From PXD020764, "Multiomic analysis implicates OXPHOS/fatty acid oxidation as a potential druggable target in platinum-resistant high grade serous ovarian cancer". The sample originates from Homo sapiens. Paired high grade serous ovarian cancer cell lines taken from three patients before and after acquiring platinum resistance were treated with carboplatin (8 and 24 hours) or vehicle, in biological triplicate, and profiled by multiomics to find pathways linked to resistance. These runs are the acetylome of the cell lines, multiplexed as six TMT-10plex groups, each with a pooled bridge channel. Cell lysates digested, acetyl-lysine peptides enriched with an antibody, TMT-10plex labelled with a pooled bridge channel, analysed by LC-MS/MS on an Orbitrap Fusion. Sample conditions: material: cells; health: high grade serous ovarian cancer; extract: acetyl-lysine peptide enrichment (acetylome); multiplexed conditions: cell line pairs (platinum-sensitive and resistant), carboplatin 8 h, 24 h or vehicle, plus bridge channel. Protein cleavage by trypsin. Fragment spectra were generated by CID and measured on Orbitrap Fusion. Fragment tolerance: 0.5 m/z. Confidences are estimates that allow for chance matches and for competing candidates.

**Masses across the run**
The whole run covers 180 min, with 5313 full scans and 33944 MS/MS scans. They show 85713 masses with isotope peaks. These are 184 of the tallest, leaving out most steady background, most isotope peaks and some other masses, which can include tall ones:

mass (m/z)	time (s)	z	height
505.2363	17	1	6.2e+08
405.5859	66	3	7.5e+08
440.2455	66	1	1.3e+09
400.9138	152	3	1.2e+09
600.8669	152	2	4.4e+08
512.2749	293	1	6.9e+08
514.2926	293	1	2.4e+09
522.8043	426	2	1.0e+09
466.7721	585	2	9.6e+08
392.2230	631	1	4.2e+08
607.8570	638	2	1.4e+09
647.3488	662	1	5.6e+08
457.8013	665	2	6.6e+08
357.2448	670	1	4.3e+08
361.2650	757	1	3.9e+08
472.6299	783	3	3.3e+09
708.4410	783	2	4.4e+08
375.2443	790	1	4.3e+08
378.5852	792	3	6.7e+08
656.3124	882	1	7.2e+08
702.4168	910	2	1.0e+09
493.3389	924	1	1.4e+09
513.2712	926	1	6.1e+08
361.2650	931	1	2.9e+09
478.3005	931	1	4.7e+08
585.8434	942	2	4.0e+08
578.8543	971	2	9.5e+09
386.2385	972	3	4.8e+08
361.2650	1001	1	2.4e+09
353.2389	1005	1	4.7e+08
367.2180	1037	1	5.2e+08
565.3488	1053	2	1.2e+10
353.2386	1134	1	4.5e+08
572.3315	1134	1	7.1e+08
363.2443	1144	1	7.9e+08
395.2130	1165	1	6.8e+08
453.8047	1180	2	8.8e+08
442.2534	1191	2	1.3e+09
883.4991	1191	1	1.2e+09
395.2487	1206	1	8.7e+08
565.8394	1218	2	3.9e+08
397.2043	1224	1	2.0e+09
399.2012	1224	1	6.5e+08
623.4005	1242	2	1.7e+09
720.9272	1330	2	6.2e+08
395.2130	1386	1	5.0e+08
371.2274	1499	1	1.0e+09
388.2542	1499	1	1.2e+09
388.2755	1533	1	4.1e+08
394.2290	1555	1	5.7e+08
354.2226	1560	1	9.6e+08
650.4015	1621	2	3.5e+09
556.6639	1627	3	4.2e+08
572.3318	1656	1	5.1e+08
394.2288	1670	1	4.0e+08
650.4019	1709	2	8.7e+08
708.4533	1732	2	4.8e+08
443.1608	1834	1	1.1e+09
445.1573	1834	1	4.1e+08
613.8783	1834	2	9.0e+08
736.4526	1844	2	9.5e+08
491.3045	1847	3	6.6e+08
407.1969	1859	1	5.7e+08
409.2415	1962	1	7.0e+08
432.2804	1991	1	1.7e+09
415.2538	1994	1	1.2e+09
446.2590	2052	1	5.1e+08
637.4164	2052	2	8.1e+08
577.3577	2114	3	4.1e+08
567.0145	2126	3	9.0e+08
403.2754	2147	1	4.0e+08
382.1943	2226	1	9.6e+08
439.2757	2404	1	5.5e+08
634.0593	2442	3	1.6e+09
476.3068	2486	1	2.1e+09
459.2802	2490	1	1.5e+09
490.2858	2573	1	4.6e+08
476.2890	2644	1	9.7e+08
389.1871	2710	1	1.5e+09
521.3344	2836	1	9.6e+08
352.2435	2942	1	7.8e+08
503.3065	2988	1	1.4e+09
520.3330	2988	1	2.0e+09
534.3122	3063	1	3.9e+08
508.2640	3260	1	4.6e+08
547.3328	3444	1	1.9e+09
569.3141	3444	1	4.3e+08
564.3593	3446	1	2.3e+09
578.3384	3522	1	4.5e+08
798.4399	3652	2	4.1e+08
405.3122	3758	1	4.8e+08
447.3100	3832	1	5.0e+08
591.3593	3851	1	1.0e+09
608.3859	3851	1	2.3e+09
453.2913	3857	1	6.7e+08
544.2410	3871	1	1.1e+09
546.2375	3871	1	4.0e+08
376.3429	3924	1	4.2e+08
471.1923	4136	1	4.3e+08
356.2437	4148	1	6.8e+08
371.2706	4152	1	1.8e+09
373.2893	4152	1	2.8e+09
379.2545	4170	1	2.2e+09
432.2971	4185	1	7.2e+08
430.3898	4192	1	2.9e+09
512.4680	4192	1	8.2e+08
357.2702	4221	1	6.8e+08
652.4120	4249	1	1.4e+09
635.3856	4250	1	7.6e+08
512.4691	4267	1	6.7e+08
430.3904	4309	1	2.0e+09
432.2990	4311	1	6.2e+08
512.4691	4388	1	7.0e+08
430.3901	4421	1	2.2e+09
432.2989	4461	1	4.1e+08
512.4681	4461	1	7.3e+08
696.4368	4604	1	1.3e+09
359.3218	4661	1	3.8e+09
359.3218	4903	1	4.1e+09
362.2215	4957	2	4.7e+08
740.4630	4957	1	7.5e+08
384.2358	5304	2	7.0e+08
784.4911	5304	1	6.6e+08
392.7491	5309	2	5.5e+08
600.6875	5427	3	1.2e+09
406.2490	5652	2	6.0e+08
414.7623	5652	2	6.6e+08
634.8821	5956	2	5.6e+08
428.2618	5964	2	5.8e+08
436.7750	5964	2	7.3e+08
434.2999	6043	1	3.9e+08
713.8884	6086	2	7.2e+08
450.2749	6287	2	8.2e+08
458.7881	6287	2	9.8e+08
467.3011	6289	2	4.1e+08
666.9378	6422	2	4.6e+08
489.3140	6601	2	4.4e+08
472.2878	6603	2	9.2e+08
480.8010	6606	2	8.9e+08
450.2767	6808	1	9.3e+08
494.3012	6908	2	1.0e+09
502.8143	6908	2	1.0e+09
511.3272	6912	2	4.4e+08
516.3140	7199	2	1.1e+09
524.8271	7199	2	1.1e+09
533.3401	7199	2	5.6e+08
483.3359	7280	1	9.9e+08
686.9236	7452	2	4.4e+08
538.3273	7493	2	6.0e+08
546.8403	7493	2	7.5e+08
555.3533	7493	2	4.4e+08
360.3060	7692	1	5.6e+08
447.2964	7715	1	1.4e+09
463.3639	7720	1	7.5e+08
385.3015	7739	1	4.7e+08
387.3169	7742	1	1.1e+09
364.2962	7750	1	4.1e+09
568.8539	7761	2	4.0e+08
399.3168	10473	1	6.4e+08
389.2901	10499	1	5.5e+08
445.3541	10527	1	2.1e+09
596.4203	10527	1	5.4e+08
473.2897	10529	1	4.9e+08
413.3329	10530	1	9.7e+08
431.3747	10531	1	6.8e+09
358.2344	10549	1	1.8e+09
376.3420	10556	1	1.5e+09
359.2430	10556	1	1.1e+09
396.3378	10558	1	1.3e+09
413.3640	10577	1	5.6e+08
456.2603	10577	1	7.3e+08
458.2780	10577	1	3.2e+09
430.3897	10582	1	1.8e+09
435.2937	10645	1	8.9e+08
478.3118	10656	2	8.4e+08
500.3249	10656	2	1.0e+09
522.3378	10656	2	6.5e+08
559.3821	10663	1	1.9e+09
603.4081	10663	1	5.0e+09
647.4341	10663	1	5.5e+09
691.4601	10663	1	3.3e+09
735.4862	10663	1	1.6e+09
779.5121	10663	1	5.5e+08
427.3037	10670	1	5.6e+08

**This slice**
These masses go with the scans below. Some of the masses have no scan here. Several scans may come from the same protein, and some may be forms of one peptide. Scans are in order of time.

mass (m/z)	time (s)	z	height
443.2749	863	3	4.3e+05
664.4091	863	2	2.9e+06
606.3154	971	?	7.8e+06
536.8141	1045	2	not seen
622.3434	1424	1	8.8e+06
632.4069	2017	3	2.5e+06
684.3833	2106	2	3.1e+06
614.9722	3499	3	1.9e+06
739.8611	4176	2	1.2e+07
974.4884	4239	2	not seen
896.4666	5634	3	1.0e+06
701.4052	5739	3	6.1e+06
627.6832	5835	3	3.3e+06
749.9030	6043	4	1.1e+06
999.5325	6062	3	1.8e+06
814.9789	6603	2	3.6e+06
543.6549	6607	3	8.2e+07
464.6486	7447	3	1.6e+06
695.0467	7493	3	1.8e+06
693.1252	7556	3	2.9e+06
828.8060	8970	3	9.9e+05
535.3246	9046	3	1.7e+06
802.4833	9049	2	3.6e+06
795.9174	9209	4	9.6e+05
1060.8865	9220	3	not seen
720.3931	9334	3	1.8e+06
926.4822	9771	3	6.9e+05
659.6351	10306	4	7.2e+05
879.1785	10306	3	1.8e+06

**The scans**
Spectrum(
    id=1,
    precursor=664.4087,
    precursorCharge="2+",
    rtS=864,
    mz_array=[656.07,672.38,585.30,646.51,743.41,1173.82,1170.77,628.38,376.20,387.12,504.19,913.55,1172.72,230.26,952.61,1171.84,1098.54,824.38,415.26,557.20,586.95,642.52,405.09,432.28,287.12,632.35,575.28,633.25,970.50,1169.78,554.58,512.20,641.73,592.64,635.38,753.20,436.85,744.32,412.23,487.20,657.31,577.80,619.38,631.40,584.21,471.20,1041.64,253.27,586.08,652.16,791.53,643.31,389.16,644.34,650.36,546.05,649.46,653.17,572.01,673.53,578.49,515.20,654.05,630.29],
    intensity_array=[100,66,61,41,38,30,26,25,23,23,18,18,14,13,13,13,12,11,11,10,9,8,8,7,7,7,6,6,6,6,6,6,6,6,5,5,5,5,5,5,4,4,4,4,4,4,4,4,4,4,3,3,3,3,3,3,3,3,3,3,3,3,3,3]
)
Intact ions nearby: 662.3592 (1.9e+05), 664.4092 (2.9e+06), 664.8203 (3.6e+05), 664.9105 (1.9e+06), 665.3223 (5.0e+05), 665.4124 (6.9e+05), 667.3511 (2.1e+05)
Fragment ions: 376.20 is y1 | 504.19 is y2 | 575.28 is y3 | 672.38 is y4 | 743.41 is y5 | 913.55 is y6 | 1041.64 is y7 | 287.12 is b1 | 415.26 is b2 | 585.30 is b3 | 824.38 is b6 | 952.61 is b7 | 487.20 is y2-NH3 | 387.12 is a2 | 628.38 is a4 | 557.20 is a3 or y3-H2O | 673.53 is y4 13C | 744.32 is y5 13C
Hits:
1. [+229.1629]-GQK[+42.0106]APAQK[+229.1629] (secure)
From: Large ribosomal subunit protein eL14 (RPL14, P50914)

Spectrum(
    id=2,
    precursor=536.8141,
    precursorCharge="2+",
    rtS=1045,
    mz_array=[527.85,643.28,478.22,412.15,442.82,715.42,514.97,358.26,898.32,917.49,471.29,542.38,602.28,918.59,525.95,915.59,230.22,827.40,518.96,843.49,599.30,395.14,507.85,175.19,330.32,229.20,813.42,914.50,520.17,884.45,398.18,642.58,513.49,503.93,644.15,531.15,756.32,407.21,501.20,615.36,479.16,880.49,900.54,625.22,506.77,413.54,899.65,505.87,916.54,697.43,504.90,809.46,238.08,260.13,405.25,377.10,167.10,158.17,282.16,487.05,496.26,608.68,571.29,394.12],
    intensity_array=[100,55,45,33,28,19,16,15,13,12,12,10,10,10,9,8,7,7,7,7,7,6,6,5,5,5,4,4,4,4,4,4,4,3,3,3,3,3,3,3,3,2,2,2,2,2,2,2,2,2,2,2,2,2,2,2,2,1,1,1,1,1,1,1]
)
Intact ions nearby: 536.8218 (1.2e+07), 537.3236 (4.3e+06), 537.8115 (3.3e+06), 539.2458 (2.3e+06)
Fragment ions: no ion series assigned
Hits: unknown

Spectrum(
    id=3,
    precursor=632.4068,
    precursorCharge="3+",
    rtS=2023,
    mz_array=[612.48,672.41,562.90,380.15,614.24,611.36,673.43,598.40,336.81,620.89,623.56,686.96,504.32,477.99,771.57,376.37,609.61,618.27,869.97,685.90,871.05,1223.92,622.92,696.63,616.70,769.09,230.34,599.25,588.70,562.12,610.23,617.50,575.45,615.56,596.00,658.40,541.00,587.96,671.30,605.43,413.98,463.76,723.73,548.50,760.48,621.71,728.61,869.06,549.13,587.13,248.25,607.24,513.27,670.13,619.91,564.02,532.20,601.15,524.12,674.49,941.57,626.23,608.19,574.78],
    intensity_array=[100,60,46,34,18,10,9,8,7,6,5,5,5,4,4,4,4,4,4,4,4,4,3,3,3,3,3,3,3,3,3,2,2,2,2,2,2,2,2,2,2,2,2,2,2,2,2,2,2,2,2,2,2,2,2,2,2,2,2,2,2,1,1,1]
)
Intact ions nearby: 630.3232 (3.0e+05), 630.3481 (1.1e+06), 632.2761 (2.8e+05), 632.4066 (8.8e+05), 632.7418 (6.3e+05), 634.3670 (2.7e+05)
Fragment ions: 376.37 is y1 | 504.32 is y2 | 575.45 is y3 | 672.41 is y4 | 336.81 is y4++ | 771.57 is y5 | 658.40 is b2 | 477.99 is b5++ | 562.90 is b6++ | 1223.92 is b7 | 612.48 is b7++ | 696.63 is b9++ | 611.36 is y9-NH3++ | 673.43 is y4 13C
Hits:
1. [+229.1629]-K[+229.1629]APAQK[+42.0106]VPAQK[+229.1629] (secure)
From: Large ribosomal subunit protein eL14 (RPL14, P50914)

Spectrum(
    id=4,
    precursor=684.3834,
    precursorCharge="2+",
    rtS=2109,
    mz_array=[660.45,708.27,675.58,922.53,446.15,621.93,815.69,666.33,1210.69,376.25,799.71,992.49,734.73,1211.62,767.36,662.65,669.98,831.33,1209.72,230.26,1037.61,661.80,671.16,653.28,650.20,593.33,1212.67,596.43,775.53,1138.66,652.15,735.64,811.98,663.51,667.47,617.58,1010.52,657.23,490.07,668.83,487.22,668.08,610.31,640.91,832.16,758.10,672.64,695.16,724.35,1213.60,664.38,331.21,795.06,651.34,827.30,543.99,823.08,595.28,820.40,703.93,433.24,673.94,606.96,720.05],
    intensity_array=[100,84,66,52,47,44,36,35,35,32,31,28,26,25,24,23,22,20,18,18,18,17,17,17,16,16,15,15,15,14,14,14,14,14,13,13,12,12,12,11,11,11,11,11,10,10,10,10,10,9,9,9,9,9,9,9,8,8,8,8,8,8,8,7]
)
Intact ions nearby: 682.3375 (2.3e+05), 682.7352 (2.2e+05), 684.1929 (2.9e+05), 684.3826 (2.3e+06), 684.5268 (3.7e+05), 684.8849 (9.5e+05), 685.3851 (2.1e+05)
Fragment ions: 376.25 is y1 | 660.45 is y3 | 775.53 is y4 | 922.53 is y5 | 1037.61 is y6 | 331.21 is b1 | 446.15 is b2 | 593.33 is b3 | 708.27 is b4 | 992.49 is b6 | 675.58 is parent-H2O++
Hits:
1. [+229.1629]-TDFDK[+42.0106]NK[+229.1629] (secure)
From: Isocitrate dehydrogenase [NADP], mitochondrial (IDH2, P48735)

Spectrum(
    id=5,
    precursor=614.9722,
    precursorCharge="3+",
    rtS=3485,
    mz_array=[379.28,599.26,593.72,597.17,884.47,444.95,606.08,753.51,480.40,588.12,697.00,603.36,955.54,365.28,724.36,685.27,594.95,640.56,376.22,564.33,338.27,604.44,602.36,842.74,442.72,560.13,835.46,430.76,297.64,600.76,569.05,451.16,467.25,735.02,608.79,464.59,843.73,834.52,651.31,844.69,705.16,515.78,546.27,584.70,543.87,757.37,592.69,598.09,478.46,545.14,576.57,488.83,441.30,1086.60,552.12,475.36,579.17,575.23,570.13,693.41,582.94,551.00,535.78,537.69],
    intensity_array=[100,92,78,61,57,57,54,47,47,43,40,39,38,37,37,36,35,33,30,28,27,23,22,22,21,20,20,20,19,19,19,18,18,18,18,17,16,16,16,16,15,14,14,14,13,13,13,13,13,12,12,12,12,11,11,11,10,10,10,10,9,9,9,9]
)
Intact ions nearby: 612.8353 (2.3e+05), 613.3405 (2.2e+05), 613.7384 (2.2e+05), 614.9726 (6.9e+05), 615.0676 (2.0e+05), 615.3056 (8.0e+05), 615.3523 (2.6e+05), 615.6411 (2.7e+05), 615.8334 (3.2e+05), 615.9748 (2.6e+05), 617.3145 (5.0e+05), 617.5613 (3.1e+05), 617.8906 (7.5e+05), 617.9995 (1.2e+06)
Fragment ions: 338.27 is y2 | 564.33 is y4 | 724.36 is y5 | 884.47 is y6 | 442.72 is y6++ | 955.54 is y7 | 478.46 is y7++ | 1086.60 is y8 | 543.87 is y8++ | 379.28 is b4++ | 444.95 is b5++ | 480.40 is b6++ | 640.56 is b8++ | 697.00 is b9++ | 753.51 is b10++
Hits:
1. [+229.1629]-HGK[+42.0106]YMAC[+57.0215]C[+57.0215]LLYR (secure)
From: Tubulin alpha-1B chain (TUBA1B, P68363) (or a close relative)

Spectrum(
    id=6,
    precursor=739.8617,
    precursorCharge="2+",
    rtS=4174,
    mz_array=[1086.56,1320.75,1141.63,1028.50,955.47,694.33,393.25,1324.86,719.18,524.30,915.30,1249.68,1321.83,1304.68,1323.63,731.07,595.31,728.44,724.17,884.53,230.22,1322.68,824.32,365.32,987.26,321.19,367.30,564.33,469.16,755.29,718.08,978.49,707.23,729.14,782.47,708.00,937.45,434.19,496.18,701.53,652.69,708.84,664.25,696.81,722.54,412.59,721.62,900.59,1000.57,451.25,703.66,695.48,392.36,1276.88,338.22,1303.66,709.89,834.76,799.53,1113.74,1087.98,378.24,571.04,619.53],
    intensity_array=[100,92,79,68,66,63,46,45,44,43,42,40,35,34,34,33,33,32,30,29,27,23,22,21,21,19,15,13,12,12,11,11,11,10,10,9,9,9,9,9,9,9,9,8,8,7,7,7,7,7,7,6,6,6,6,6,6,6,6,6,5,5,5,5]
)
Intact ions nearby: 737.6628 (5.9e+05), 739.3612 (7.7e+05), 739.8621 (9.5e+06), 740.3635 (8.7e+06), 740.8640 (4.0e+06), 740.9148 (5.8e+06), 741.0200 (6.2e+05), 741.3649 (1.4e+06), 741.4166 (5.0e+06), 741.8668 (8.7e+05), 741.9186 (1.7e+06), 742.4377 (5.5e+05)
Compared with scan 5, the neutral mass is about 364.19 Da lighter. The peaks in common include scan 5's y2, y4, y5, y6, y7 and y8.
Fragment ions: 338.22 is y2 | 451.25 is y3 | 564.33 is y4 | 724.17 is y5 | 884.53 is y6 | 955.47 is y7 | 1086.56 is y8 | 393.25 is b1 | 524.30 is b2 | 595.31 is b3 | 755.29 is b4 | 915.30 is b5 | 1028.50 is b6 | 1141.63 is b7 | 1304.68 is b8 | 321.19 is y2-NH3 | 434.19 is y3-NH3 | 937.45 is y7-H2O | 365.32 is a1 | 496.18 is a2 | 1000.57 is a6 | 731.07 is parent-H2O++
Hits:
1. [+229.1629]-YMAC[+57.0215]C[+57.0215]LLYR (secure)
From: Tubulin alpha-1B chain (TUBA1B, P68363) (or a close relative)

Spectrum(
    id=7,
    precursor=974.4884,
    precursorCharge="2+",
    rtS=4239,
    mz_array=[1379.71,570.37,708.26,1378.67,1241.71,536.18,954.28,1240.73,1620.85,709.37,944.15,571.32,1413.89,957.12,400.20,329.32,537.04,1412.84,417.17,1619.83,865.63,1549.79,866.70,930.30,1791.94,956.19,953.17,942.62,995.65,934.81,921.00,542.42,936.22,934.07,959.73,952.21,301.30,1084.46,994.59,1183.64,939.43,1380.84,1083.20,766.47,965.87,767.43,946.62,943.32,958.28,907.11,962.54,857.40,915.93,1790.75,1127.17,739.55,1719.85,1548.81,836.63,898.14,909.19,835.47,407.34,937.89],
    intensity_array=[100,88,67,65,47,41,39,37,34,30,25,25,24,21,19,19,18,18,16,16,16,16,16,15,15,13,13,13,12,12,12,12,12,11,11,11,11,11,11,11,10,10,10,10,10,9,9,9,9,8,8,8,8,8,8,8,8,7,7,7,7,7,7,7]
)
Fragment ions: 407.34 is y3 | 536.18 is y4 | 708.26 is y6 | 954.28 is y8 | 1378.67 is y12 | 1548.81 is y13 | 1619.83 is y14 | 329.32 is b1 | 400.20 is b2 | 570.37 is b3 | 766.47 is b5 | 865.63 is b6 | 994.59 is b7 | 1240.73 is b9 | 1412.84 is b11 | 301.30 is a1 | 542.42 is a3 or y9++ | 965.87 is parent-H2O++ | 537.04 is y4 13C | 571.32 is b3 13C | 709.37 is y6 13C
Hits:
1. [+229.1629]-VAK[+42.0106]PVVEMDGDEMTR (secure)
From: Isocitrate dehydrogenase [NADP], mitochondrial (IDH2, P48735)

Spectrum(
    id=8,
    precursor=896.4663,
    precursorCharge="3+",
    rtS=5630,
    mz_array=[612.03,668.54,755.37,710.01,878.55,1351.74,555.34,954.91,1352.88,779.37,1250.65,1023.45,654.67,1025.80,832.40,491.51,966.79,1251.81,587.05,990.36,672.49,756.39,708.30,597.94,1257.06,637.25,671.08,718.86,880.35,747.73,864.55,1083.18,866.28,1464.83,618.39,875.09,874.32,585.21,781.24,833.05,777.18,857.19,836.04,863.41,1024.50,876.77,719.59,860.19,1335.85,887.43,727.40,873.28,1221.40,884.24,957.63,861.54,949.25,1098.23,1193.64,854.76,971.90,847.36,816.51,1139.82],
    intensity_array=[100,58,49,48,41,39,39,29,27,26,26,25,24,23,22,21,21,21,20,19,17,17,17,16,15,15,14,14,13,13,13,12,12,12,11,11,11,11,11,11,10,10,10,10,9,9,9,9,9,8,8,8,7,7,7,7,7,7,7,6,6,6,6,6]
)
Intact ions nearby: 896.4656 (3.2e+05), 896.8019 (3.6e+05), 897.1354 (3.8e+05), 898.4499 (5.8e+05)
Fragment ions: 637.25 is y5 | 708.30 is y6 | 779.37 is y7 | 1023.45 is y9 | 1193.64 is y10 | 1250.65 is y11 | 1351.74 is y12 | 1464.83 is y13 | 966.79 is y17++ | 777.18 is y20+++ | 618.39 is b3 | 755.37 is b4 | 491.51 is b6++ | 612.03 is b8++ | 1335.85 is b9 | 668.54 is b9++ | 718.86 is b10++ | 747.73 is b11++ | 954.91 is b14++ | 990.36 is b15++ | 1025.80 is b16++ | 1139.82 is b18++ | 1221.40 is b19++ | 1257.06 is b20++ | 957.63 is y17-H2O++ | 710.01 is b10-H2O++ | 727.40 is a4 | 555.34 is b7++ or b12+++ | 756.39 is b4 13C | 1024.50 is y9 13C | 1251.81 is y11 13C | 1352.88 is y12 13C
Hits:
1. [+229.1629]-QLFHPEQLITGK[+42.0106]EDAANNYAR via the M+1 peak (secure)
From: Tubulin alpha-1B chain (TUBA1B, P68363) (or a close relative)

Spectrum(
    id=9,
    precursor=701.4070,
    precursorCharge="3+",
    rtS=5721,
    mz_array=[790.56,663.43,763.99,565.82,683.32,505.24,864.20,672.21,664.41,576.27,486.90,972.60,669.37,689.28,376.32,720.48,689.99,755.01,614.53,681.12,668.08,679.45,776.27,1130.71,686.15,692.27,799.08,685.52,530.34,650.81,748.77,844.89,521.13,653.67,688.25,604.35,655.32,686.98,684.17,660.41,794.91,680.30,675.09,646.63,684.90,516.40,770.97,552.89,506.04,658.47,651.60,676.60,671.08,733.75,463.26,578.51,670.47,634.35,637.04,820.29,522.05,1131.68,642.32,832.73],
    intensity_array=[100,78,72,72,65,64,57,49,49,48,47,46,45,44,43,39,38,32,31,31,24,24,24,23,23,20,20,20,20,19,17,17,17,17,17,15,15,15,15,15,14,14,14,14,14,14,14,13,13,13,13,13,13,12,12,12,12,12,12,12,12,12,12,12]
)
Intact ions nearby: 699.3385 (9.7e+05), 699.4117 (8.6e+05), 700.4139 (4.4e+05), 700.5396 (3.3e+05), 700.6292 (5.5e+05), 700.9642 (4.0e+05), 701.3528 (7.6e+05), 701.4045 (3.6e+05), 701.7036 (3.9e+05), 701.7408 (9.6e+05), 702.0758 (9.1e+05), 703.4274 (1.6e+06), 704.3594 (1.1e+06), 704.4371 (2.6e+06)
Fragment ions: 376.32 is y1 | 505.24 is y2 | 576.27 is y3 | 663.43 is y4 | 972.60 is y7 | 486.90 is y7++ | 689.99 is y11++ | 794.91 is y13++ | 530.34 is b7++ | 1130.71 is b8 | 565.82 is b8++ | 614.53 is b9++ | 720.48 is b11++ | 763.99 is b12++ | 864.20 is b14++ | 506.04 is y2 13C | 1131.68 is b8 13C
Hits:
1. [+229.1629]-HFPLATYAPVISAEK[+229.1629] (secure)
From: Tubulin alpha-1B chain (TUBA1B, P68363) (or a close relative)

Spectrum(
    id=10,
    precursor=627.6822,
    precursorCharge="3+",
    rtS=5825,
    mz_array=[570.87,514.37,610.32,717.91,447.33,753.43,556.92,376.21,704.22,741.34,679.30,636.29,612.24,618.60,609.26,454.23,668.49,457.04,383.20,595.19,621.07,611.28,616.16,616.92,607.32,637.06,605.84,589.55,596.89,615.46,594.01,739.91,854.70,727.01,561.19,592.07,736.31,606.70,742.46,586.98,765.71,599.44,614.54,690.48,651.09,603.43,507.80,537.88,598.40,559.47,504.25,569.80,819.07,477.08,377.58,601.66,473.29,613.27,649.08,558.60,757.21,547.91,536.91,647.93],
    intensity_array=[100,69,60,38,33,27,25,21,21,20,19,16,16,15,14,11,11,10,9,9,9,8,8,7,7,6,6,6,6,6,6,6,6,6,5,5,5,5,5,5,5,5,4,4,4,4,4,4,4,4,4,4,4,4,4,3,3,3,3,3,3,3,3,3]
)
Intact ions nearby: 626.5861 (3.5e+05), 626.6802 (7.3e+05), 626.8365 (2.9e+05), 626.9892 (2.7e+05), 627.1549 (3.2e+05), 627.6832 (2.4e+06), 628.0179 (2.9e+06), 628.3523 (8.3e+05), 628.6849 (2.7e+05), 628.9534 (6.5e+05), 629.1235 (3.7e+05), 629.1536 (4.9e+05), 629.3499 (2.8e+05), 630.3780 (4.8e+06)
Fragment ions: 376.21 is y1 | 447.33 is y2 | 610.32 is y3 | 741.34 is y4 | 595.19 is b3 | 383.20 is b4++ | 457.04 is b5++ | 514.37 is b6++ | 570.87 is b7++ | 636.29 is b8++ | 717.91 is b9++ | 753.43 is b10++ | 611.28 is y3 13C | 742.46 is y4 13C
Hits:
1. [+229.1629]-LDHK[+42.0106]FDLMYAK[+229.1629] (secure)
From: Tubulin alpha-1B chain (TUBA1B, P68363) (or a close relative)

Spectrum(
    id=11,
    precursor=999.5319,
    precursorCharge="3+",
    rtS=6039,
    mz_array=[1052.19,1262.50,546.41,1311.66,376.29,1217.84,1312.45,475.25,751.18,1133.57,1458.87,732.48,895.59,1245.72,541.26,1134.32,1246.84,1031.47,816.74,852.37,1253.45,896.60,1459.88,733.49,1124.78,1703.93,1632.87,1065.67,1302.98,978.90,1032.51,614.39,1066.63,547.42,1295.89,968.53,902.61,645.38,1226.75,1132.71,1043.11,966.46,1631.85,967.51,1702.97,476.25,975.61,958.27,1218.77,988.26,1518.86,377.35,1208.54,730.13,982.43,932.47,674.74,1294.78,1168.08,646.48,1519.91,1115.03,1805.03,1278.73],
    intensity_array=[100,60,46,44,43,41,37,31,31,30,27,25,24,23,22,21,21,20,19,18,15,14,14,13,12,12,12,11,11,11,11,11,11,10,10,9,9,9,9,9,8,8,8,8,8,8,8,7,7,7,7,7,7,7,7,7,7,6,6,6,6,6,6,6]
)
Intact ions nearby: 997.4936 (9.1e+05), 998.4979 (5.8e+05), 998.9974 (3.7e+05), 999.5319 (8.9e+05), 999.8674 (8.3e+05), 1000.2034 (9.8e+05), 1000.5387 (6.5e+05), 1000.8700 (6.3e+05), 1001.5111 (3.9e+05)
Fragment ions: 376.29 is y1 | 475.25 is y2 | 546.41 is y3 | 645.38 is y4 | 732.48 is y5 | 895.59 is y6 | 1065.67 is y7 | 1294.78 is y9 | 1262.50 is y21++ | 932.47 is b6 | 1031.47 is b7 | 1245.72 is b9 | 1518.86 is b12 | 1631.85 is b13 | 816.74 is b13++ | 1702.97 is b14 | 852.37 is b14++ | 902.61 is b15++ | 966.46 is b16++ | 1311.66 is b22++ | 751.18 is b12-H2O++ | 377.35 is y1 13C | 476.25 is y2 13C | 547.42 is y3 13C | 733.49 is y5 13C | 896.60 is y6 13C | 1032.51 is b7 13C | 1246.84 is b9 13C | 1519.91 is b12 13C
Hits:
1. [+229.1629]-DQTDDQVTIDSALATQK[+42.0106]YSVAVK[+229.1629] (secure)
From: Isocitrate dehydrogenase [NADP], mitochondrial (IDH2, P48735)

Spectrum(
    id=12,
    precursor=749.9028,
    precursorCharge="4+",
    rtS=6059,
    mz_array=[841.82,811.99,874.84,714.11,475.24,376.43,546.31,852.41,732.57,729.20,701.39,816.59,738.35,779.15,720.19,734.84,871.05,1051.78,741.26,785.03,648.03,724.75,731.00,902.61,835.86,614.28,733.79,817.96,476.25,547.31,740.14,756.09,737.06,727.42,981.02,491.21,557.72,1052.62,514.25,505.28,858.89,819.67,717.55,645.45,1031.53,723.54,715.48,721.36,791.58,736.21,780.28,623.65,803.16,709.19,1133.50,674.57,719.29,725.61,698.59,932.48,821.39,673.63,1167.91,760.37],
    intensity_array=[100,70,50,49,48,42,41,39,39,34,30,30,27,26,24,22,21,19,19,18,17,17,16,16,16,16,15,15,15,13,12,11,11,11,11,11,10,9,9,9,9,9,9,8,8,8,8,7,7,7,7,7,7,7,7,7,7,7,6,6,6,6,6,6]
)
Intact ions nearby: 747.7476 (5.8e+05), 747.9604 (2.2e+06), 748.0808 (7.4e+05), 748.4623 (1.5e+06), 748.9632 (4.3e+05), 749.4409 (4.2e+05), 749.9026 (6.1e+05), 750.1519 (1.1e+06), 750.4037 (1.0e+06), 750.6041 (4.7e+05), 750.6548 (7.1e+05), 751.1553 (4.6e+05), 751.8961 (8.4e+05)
The same neutral mass as scan 11, in a different charge state and at about the same time. The peaks in common include that scan's b7, b13++, b14++, b15++, y1, y2, y4 and y5.
Fragment ions: 376.43 is y1 | 475.24 is y2 | 645.45 is y4 | 732.57 is y5 | 648.03 is y9++ | 740.14 is y11++ | 932.48 is b6 | 1031.53 is b7 | 724.75 is b11++ | 816.59 is b13++ | 852.41 is b14++ | 902.61 is b15++ | 1051.78 is b17++ | 546.31 is y3 or a3 | 476.25 is y2 13C
Hits:
1. [+229.1629]-DQTDDQVTIDSALATQK[+42.0106]YSVAVK[+229.1629] (secure)
From: Isocitrate dehydrogenase [NADP], mitochondrial (IDH2, P48735)

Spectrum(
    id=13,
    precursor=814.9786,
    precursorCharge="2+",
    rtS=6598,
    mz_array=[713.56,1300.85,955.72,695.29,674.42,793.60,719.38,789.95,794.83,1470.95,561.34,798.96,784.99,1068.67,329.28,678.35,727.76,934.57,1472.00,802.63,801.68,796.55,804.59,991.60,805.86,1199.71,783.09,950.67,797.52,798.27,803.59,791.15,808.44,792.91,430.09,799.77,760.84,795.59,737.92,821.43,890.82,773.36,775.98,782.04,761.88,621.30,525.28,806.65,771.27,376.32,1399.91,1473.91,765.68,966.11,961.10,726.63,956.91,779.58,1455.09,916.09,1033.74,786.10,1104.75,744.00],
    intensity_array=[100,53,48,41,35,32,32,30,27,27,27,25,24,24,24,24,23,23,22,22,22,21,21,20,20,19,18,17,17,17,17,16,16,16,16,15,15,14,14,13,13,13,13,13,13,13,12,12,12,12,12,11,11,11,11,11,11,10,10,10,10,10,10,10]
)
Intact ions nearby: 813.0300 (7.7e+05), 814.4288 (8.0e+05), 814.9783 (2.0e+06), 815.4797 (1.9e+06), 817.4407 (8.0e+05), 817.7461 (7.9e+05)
Fragment ions: 525.28 is y4 | 695.29 is y6 | 808.44 is y7 | 955.72 is y8 | 1068.67 is y9 | 1199.71 is y10 | 1300.85 is y11 | 329.28 is b1 | 561.34 is b3 | 674.42 is b4 | 821.43 is b5 | 934.57 is b6 | 991.60 is b7 | 1104.75 is b8 | 793.60 is a5 | 678.35 is y6-NH3 or b10++ | 805.86 is parent-H2O++ | 956.91 is y8 13C
Hits:
1. [+229.1629]-VTMLFLGLHNVR (secure)
From: Aspartate--tRNA ligase, cytoplasmic (DARS1, P14868)

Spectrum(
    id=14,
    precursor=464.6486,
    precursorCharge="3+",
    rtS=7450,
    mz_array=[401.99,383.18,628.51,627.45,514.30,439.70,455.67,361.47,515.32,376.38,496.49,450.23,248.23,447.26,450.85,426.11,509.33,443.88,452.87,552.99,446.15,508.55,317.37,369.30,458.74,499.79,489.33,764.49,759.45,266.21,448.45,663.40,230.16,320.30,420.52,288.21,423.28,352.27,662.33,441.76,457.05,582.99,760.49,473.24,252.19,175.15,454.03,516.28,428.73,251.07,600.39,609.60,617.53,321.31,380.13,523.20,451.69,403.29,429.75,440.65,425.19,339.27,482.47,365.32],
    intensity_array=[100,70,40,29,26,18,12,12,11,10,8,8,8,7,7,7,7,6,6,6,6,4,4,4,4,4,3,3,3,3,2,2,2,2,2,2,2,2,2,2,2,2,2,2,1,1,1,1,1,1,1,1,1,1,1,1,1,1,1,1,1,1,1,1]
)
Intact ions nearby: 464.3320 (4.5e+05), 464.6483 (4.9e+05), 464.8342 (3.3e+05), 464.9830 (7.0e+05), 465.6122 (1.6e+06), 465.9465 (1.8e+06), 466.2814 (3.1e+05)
Fragment ions: 288.21 is y2 | 514.30 is y4 | 627.45 is y5 | 764.49 is y6 | 401.99 is b2 | 628.51 is b4 | 552.99 is b8++ | 439.70 is b6++ or y7++
Hits:
1. [+229.1629]-TALLHLLLLR (secure)
From: Inositol 1,4,5-trisphosphate receptor-interacting protein (ITPRIP, Q8IWB1)

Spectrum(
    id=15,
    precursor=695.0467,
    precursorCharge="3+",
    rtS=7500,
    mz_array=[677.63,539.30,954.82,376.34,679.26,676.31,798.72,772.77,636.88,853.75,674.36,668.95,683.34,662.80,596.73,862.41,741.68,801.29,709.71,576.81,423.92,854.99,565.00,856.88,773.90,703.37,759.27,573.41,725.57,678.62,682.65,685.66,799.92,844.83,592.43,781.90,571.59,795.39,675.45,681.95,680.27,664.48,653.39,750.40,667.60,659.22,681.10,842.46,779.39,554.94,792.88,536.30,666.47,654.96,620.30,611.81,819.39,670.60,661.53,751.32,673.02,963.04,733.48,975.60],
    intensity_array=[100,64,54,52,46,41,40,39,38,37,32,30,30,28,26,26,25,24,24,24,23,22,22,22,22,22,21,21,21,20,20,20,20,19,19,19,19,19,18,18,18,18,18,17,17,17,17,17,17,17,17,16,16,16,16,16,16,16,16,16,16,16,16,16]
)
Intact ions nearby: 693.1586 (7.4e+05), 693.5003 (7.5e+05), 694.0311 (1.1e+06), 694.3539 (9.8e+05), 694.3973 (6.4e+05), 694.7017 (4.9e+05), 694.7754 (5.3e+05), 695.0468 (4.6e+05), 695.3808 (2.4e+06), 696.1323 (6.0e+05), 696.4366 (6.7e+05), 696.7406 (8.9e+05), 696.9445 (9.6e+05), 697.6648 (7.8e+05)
Fragment ions: 376.34 is y1 | 539.30 is y2 | 676.31 is y3 | 554.94 is y6++ | 733.48 is b4 | 862.41 is b5 | 975.60 is b6 | 772.77 is b10++
Hits:
1. [+229.1629]-DIFQEIFDK[+42.0106]HYK[+229.1629] (secure)
From: Isocitrate dehydrogenase [NADP], mitochondrial (IDH2, P48735)

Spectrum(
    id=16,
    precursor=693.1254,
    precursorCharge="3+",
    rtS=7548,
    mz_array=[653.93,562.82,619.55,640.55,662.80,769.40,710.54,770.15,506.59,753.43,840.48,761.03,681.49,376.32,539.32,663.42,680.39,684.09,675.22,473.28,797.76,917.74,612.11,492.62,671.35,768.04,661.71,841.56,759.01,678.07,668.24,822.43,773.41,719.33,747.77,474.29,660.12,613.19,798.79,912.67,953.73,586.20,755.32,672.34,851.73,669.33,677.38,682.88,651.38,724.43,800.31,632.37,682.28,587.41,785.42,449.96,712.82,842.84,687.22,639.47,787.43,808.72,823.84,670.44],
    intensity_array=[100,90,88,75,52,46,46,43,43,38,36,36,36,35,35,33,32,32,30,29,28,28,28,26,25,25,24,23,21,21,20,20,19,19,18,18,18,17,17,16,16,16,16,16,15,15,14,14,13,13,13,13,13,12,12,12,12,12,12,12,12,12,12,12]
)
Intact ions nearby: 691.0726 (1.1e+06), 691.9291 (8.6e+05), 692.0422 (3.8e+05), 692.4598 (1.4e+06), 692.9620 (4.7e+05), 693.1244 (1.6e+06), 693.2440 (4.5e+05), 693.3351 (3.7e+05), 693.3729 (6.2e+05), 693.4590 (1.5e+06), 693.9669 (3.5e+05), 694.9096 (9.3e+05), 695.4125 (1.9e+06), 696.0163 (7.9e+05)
Fragment ions: 376.32 is y1 | 539.32 is y2 | 753.43 is y4 | 840.48 is y5 | 449.96 is b4++ | 506.59 is b5++ | 562.82 is b6++ | 619.55 is b7++ | 662.80 is b8++ | 770.15 is b10++ | 851.73 is b11++ | 841.56 is y5 13C
Hits:
1. [+229.1629]-K[+229.1629]IPTIILSITYK[+229.1629] (secure)
From: Ankyrin repeat and SAM domain-containing protein 1A (ANKS1A, Q92625)

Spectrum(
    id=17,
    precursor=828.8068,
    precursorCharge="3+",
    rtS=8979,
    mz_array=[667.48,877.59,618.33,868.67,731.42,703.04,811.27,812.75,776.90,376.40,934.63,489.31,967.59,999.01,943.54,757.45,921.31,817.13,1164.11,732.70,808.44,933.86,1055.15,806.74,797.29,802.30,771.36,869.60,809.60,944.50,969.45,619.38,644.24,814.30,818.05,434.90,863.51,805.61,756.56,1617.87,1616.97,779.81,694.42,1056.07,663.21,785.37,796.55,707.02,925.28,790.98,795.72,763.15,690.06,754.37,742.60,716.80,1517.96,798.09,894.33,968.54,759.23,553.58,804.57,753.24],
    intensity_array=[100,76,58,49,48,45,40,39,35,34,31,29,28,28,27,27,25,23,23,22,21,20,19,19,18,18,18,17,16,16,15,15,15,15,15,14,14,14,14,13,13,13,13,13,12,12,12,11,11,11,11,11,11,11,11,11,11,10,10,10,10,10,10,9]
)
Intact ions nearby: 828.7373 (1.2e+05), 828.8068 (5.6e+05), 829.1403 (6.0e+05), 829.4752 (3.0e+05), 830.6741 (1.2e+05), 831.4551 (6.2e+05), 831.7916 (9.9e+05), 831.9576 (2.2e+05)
Fragment ions: 376.40 is y1 | 489.31 is y2 | 618.33 is y3 | 731.42 is y4 | 868.67 is y5 | 434.90 is y5++ | 967.59 is y6 | 690.06 is y10++ | 771.36 is y11++ | 921.31 is y13++ | 644.24 is b4 | 757.45 is b5 | 943.54 is b6 | 667.48 is b9++ | 703.04 is b10++ | 1517.96 is b11 | 1616.97 is b12 | 877.59 is b13++ | 999.01 is b15++ | 1055.15 is b16++ | 619.38 is y3 13C | 869.60 is y5 13C | 944.50 is b6 13C | 968.54 is y6 13C | 1617.87 is b12 13C
Hits:
1. [+229.1629]-NNADLWYNLAIVHIELK[+229.1629] (secure)
From: Protein O-mannosyl-transferase TMTC3 (TMTC3, Q6ZXV5)

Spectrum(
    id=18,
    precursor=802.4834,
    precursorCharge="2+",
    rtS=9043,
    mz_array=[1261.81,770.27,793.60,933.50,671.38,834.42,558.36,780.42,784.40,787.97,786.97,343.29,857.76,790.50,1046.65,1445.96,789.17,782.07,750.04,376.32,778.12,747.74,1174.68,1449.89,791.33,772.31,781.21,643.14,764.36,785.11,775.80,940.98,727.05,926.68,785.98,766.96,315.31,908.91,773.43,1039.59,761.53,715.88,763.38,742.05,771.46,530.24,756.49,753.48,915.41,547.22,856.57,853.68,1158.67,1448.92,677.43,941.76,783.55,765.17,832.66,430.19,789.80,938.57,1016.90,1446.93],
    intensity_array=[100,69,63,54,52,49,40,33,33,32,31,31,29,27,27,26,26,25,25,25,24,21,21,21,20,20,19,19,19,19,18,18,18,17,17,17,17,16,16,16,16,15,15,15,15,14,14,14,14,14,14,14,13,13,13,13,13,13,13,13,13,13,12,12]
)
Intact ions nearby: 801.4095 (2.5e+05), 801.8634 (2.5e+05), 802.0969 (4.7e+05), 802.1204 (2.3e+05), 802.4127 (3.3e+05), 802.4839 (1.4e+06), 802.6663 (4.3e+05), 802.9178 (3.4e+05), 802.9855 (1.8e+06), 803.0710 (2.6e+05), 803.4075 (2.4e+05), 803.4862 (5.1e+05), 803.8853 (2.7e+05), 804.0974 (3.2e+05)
Fragment ions: 547.22 is y5 | 834.42 is y8 | 933.50 is y9 | 1046.65 is y10 | 1174.68 is y11 | 1261.81 is y12 | 343.29 is b1 | 430.19 is b2 | 558.36 is b3 | 671.38 is b4 | 770.27 is b5 | 1158.67 is b9 | 753.48 is b5-NH3 | 926.68 is b7-H2O | 1039.59 is b8-H2O | 315.31 is a1 | 530.24 is a3 or y5-NH3 | 793.60 is parent-H2O++ | 771.46 is b5 13C
Hits:
1. [+229.1629]-ISQIVSSITASLR (secure)
From: Tubulin alpha-1B chain (TUBA1B, P68363) (or a close relative)

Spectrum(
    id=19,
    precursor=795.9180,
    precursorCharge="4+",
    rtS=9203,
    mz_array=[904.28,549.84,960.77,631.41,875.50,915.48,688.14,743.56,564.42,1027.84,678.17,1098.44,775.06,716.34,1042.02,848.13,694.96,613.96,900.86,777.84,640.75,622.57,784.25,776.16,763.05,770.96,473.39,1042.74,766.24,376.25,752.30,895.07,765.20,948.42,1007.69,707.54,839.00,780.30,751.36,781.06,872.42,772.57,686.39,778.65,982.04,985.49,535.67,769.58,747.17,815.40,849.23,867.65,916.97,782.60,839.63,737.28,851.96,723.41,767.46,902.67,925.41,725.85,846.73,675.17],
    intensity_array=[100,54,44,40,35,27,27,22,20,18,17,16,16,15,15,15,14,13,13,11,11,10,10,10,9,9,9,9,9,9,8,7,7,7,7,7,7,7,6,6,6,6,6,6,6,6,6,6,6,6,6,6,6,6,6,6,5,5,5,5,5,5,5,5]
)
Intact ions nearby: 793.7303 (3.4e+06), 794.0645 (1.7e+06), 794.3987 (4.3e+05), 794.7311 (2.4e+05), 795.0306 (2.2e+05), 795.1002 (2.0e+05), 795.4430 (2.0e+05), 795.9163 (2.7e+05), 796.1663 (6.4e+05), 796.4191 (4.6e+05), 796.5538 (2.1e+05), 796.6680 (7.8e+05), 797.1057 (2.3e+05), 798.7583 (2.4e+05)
Fragment ions: 376.25 is y1 | 473.39 is y2 | 723.41 is y4 | 564.42 is y8++ | 613.96 is y9++ | 678.17 is y10++ | 743.56 is y11++ | 875.50 is y13++ | 904.28 is y14++ | 960.77 is y15++ | 640.75 is y15+++ | 1042.02 is y16++ | 770.96 is y18+++ | 686.39 is b4 | 985.49 is b7 | 1098.44 is b8 | 549.84 is b8++ | 631.41 is b9++ | 1027.84 is b16++
Hits:
1. [+229.1629]-DPEDQGNLYIGYTMQVGSFILHPK[+229.1629] (secure)
From: Integrin alpha-3 (ITGA3, P26006)

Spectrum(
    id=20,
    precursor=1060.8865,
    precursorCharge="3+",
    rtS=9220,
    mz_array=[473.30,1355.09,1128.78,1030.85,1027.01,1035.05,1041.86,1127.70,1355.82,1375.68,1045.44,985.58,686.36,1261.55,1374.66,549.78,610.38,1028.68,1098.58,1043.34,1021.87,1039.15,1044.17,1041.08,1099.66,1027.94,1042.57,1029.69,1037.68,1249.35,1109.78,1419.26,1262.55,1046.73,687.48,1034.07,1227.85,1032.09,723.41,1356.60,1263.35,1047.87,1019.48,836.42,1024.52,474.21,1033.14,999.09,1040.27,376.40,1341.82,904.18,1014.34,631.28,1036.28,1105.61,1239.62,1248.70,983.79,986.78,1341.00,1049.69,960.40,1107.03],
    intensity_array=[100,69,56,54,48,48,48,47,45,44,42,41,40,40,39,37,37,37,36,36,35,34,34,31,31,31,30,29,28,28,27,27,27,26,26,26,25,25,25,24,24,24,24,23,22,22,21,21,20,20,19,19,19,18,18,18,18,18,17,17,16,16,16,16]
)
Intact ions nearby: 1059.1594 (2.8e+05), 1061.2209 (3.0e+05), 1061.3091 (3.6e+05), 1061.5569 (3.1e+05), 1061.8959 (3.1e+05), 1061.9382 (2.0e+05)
Same neutral mass as scan 19, in a different charge state and at about the same time. The peaks in common include scan 19's b8, b9++, y1, y2, y4, y14++, y15++ and y16++.
Fragment ions: 376.40 is y1 | 473.30 is y2 | 610.38 is y3 | 723.41 is y4 | 983.79 is y6 | 1127.70 is y8 | 904.18 is y14++ | 960.40 is y15++ | 1041.86 is y16++ | 686.36 is b4 | 985.58 is b7 | 1098.58 is b8 | 1261.55 is b9 | 631.28 is b9++ | 1374.66 is b10 | 1355.09 is b22++ | 1109.78 is y8-H2O | 474.21 is y2 13C | 986.78 is b7 13C | 1262.55 is b9 13C
Hits:
1. [+229.1629]-DPEDQGNLYIGYTMQVGSFILHPK[+229.1629] (secure)
From: Integrin alpha-3 (ITGA3, P26006)

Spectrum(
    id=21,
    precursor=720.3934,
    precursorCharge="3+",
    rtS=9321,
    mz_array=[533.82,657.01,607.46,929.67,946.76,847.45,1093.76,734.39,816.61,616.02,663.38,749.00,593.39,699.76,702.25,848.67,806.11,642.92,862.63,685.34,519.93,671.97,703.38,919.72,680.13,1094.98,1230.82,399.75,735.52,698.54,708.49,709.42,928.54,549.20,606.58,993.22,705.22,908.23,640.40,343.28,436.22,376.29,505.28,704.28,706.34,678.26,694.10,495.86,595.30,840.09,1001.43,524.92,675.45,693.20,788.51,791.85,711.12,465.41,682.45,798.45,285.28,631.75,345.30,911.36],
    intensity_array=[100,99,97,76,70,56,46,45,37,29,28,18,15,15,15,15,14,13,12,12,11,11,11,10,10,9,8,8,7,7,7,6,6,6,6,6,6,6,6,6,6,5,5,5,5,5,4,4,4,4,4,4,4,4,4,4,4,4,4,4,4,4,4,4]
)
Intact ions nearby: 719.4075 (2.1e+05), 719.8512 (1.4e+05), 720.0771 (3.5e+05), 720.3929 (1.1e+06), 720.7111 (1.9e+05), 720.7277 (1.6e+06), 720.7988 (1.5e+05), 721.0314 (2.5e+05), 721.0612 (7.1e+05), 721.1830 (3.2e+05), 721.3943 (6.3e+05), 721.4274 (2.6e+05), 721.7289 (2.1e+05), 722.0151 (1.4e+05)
Fragment ions: 436.22 is y3 | 663.38 is y5 | 734.39 is y6 | 847.45 is y7 | 946.76 is y8 | 1093.76 is y9 | 1230.82 is y10 | 616.02 is y10++ | 908.23 is y15++ | 345.30 is b1 | 505.28 is b2 | 816.61 is b5 | 929.67 is b6 | 533.82 is b7++ | 607.46 is b8++ | 657.01 is b9++ | 749.00 is b11++ | 806.11 is b12++ | 862.63 is b13++ | 919.72 is b14++ | 993.22 is b15++ | 685.34 is b4-H2O | 798.45 is b5-H2O | 735.52 is y6 13C
Hits:
1. [+229.1629]-DC[+57.0215]PTIIHFVLANINFR (secure)
From: Cytosolic phospholipase A2 (PLA2G4A, P47712)

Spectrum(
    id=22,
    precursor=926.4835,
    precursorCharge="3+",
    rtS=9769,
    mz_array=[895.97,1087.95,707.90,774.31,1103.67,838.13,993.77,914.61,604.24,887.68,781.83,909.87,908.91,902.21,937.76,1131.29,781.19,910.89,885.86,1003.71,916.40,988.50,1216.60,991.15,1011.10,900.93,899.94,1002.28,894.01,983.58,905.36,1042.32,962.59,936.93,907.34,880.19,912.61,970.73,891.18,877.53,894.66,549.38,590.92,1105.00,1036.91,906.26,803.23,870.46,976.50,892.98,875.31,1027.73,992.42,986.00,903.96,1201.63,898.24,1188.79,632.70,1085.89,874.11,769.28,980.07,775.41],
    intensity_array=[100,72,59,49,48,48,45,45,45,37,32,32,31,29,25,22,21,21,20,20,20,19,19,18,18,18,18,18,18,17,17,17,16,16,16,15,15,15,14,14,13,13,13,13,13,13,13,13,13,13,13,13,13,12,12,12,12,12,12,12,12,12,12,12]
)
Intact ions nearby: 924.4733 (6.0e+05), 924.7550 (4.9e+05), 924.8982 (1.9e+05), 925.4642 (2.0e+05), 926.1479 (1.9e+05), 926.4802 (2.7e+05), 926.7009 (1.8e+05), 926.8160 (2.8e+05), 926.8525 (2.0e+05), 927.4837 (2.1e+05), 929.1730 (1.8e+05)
Fragment ions: 604.24 is y5 | 774.31 is y6 | 988.50 is y8 | 1103.67 is y9 | 1216.60 is y10 | 870.46 is b5 | 983.58 is b6 | 549.38 is b7++ | 707.90 is b10++ | 781.83 is b11++ | 838.13 is b12++ | 1087.95 is b16++ | 1131.29 is b17++ | 775.41 is y6 13C
Hits:
1. [+229.1629]-LNEHFLNTTDFLDTIK[+42.0106]SNLDR (secure)
From: Isocitrate dehydrogenase [NADP], mitochondrial (IDH2, P48735)

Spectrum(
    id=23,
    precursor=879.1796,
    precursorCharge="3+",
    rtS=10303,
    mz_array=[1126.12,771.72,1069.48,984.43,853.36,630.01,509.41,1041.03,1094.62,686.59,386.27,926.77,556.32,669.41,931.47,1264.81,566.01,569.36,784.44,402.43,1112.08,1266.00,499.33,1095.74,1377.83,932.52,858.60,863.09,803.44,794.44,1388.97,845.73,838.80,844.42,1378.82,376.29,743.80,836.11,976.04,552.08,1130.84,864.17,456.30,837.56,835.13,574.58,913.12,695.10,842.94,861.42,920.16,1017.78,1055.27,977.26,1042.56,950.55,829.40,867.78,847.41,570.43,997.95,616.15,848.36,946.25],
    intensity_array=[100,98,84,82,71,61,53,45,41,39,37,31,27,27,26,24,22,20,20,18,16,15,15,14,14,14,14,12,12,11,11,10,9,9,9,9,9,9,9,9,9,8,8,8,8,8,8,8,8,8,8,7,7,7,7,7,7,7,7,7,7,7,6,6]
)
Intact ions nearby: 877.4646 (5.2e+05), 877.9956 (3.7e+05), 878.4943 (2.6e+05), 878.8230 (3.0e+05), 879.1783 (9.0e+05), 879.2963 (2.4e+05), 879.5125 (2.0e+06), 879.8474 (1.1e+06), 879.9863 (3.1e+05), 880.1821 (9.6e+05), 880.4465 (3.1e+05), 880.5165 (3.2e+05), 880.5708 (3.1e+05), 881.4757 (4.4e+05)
Fragment ions: 386.27 is y3 | 499.33 is y4 | 556.32 is y5 | 669.41 is y6 | 784.44 is y7 | 931.47 is y8 | 1094.62 is y9 | 1264.81 is y10 | 1377.83 is y11 | 867.78 is y14++ | 456.30 is b2 | 803.44 is b5 | 402.43 is b5++ | 1017.78 is b7 | 509.41 is b7++ | 1130.84 is b8 | 566.01 is b8++ | 630.01 is b9++ | 686.59 is b10++ | 771.72 is b11++ | 853.36 is b12++ | 926.77 is b13++ | 984.43 is b14++ | 1041.03 is b15++ | 1069.48 is b16++ | 1126.12 is b17++ | 858.60 is y14-H2O++ | 569.36 is b3 or b12+++ | 932.52 is y8 13C | 1095.74 is y9 13C | 1266.00 is y10 13C | 1378.82 is y11 13C
Hits:
1. [+229.1629]-LILPHVDIQLK[+42.0106]YFDLGLPNR (secure)
From: Isocitrate dehydrogenase [NADP], mitochondrial (IDH2, P48735)

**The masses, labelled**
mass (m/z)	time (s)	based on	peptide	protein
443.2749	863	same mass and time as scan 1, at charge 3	[+229.1629]-GQK[+42.0106]APAQK[+229.1629]	RPL14
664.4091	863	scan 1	[+229.1629]-GQK[+42.0106]APAQK[+229.1629]	RPL14
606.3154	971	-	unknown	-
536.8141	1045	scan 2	unknown	-
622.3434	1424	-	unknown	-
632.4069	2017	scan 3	[+229.1629]-K[+229.1629]APAQK[+42.0106]VPAQK[+229.1629]	RPL14
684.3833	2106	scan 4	[+229.1629]-TDFDK[+42.0106]NK[+229.1629]	IDH2
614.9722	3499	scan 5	[+229.1629]-HGK[+42.0106]YMAC[+57.0215]C[+57.0215]LLYR	TUBA1B (or a close relative)
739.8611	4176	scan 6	[+229.1629]-YMAC[+57.0215]C[+57.0215]LLYR	TUBA1B (or a close relative)
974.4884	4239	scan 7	[+229.1629]-VAK[+42.0106]PVVEMDGDEMTR	IDH2
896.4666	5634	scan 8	[+229.1629]-QLFHPEQLITGK[+42.0106]EDAANNYAR via the M+1 peak	TUBA1B (or a close relative)
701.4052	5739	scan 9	[+229.1629]-HFPLATYAPVISAEK[+229.1629]	TUBA1B (or a close relative)
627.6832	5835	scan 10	[+229.1629]-LDHK[+42.0106]FDLMYAK[+229.1629]	TUBA1B (or a close relative)
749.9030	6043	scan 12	[+229.1629]-DQTDDQVTIDSALATQK[+42.0106]YSVAVK[+229.1629]	IDH2
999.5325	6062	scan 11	[+229.1629]-DQTDDQVTIDSALATQK[+42.0106]YSVAVK[+229.1629]	IDH2
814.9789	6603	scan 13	[+229.1629]-VTMLFLGLHNVR	DARS1
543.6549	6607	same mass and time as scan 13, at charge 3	[+229.1629]-VTMLFLGLHNVR	DARS1
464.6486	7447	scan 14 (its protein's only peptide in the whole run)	[+229.1629]-TALLHLLLLR	ITPRIP (rests on one peptide)
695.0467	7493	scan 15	[+229.1629]-DIFQEIFDK[+42.0106]HYK[+229.1629]	IDH2
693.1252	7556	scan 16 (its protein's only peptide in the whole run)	[+229.1629]-K[+229.1629]IPTIILSITYK[+229.1629]	ANKS1A (rests on one peptide)
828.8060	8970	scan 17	[+229.1629]-NNADLWYNLAIVHIELK[+229.1629]	TMTC3
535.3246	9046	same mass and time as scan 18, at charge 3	[+229.1629]-ISQIVSSITASLR	TUBA1B (or a close relative)
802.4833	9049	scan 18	[+229.1629]-ISQIVSSITASLR	TUBA1B (or a close relative)
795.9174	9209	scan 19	[+229.1629]-DPEDQGNLYIGYTMQVGSFILHPK[+229.1629]	ITGA3
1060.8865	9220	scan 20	[+229.1629]-DPEDQGNLYIGYTMQVGSFILHPK[+229.1629]	ITGA3
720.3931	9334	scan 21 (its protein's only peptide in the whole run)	[+229.1629]-DC[+57.0215]PTIIHFVLANINFR	PLA2G4A (rests on one peptide)
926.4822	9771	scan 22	[+229.1629]-LNEHFLNTTDFLDTIK[+42.0106]SNLDR	IDH2
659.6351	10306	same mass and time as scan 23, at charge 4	[+229.1629]-LILPHVDIQLK[+42.0106]YFDLGLPNR	IDH2
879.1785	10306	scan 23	[+229.1629]-LILPHVDIQLK[+42.0106]YFDLGLPNR	IDH2

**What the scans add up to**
- Scans 1 and 3: 2 peptides of Large ribosomal subunit protein eL14 (RPL14, P50914). These scans cover residues 172-182 and 197-204 of its 215 residues.
- Scans 4, 7, 11, 12, 15, 22 and 23: 6 peptides of Isocitrate dehydrogenase [NADP], mitochondrial (IDH2, P48735). These scans cover residues 46-60, 70-112, 264-282 and 427-447 of its 452 residues.
- Scans 5, 6, 8, 9, 10 and 18: 6 peptides of Tubulin alpha-1B chain (TUBA1B, P68363). These scans cover residues 85-105, 231-243, 266-280, 309-320 and 391-401 of its 451 residues. Each could also come from a close relative.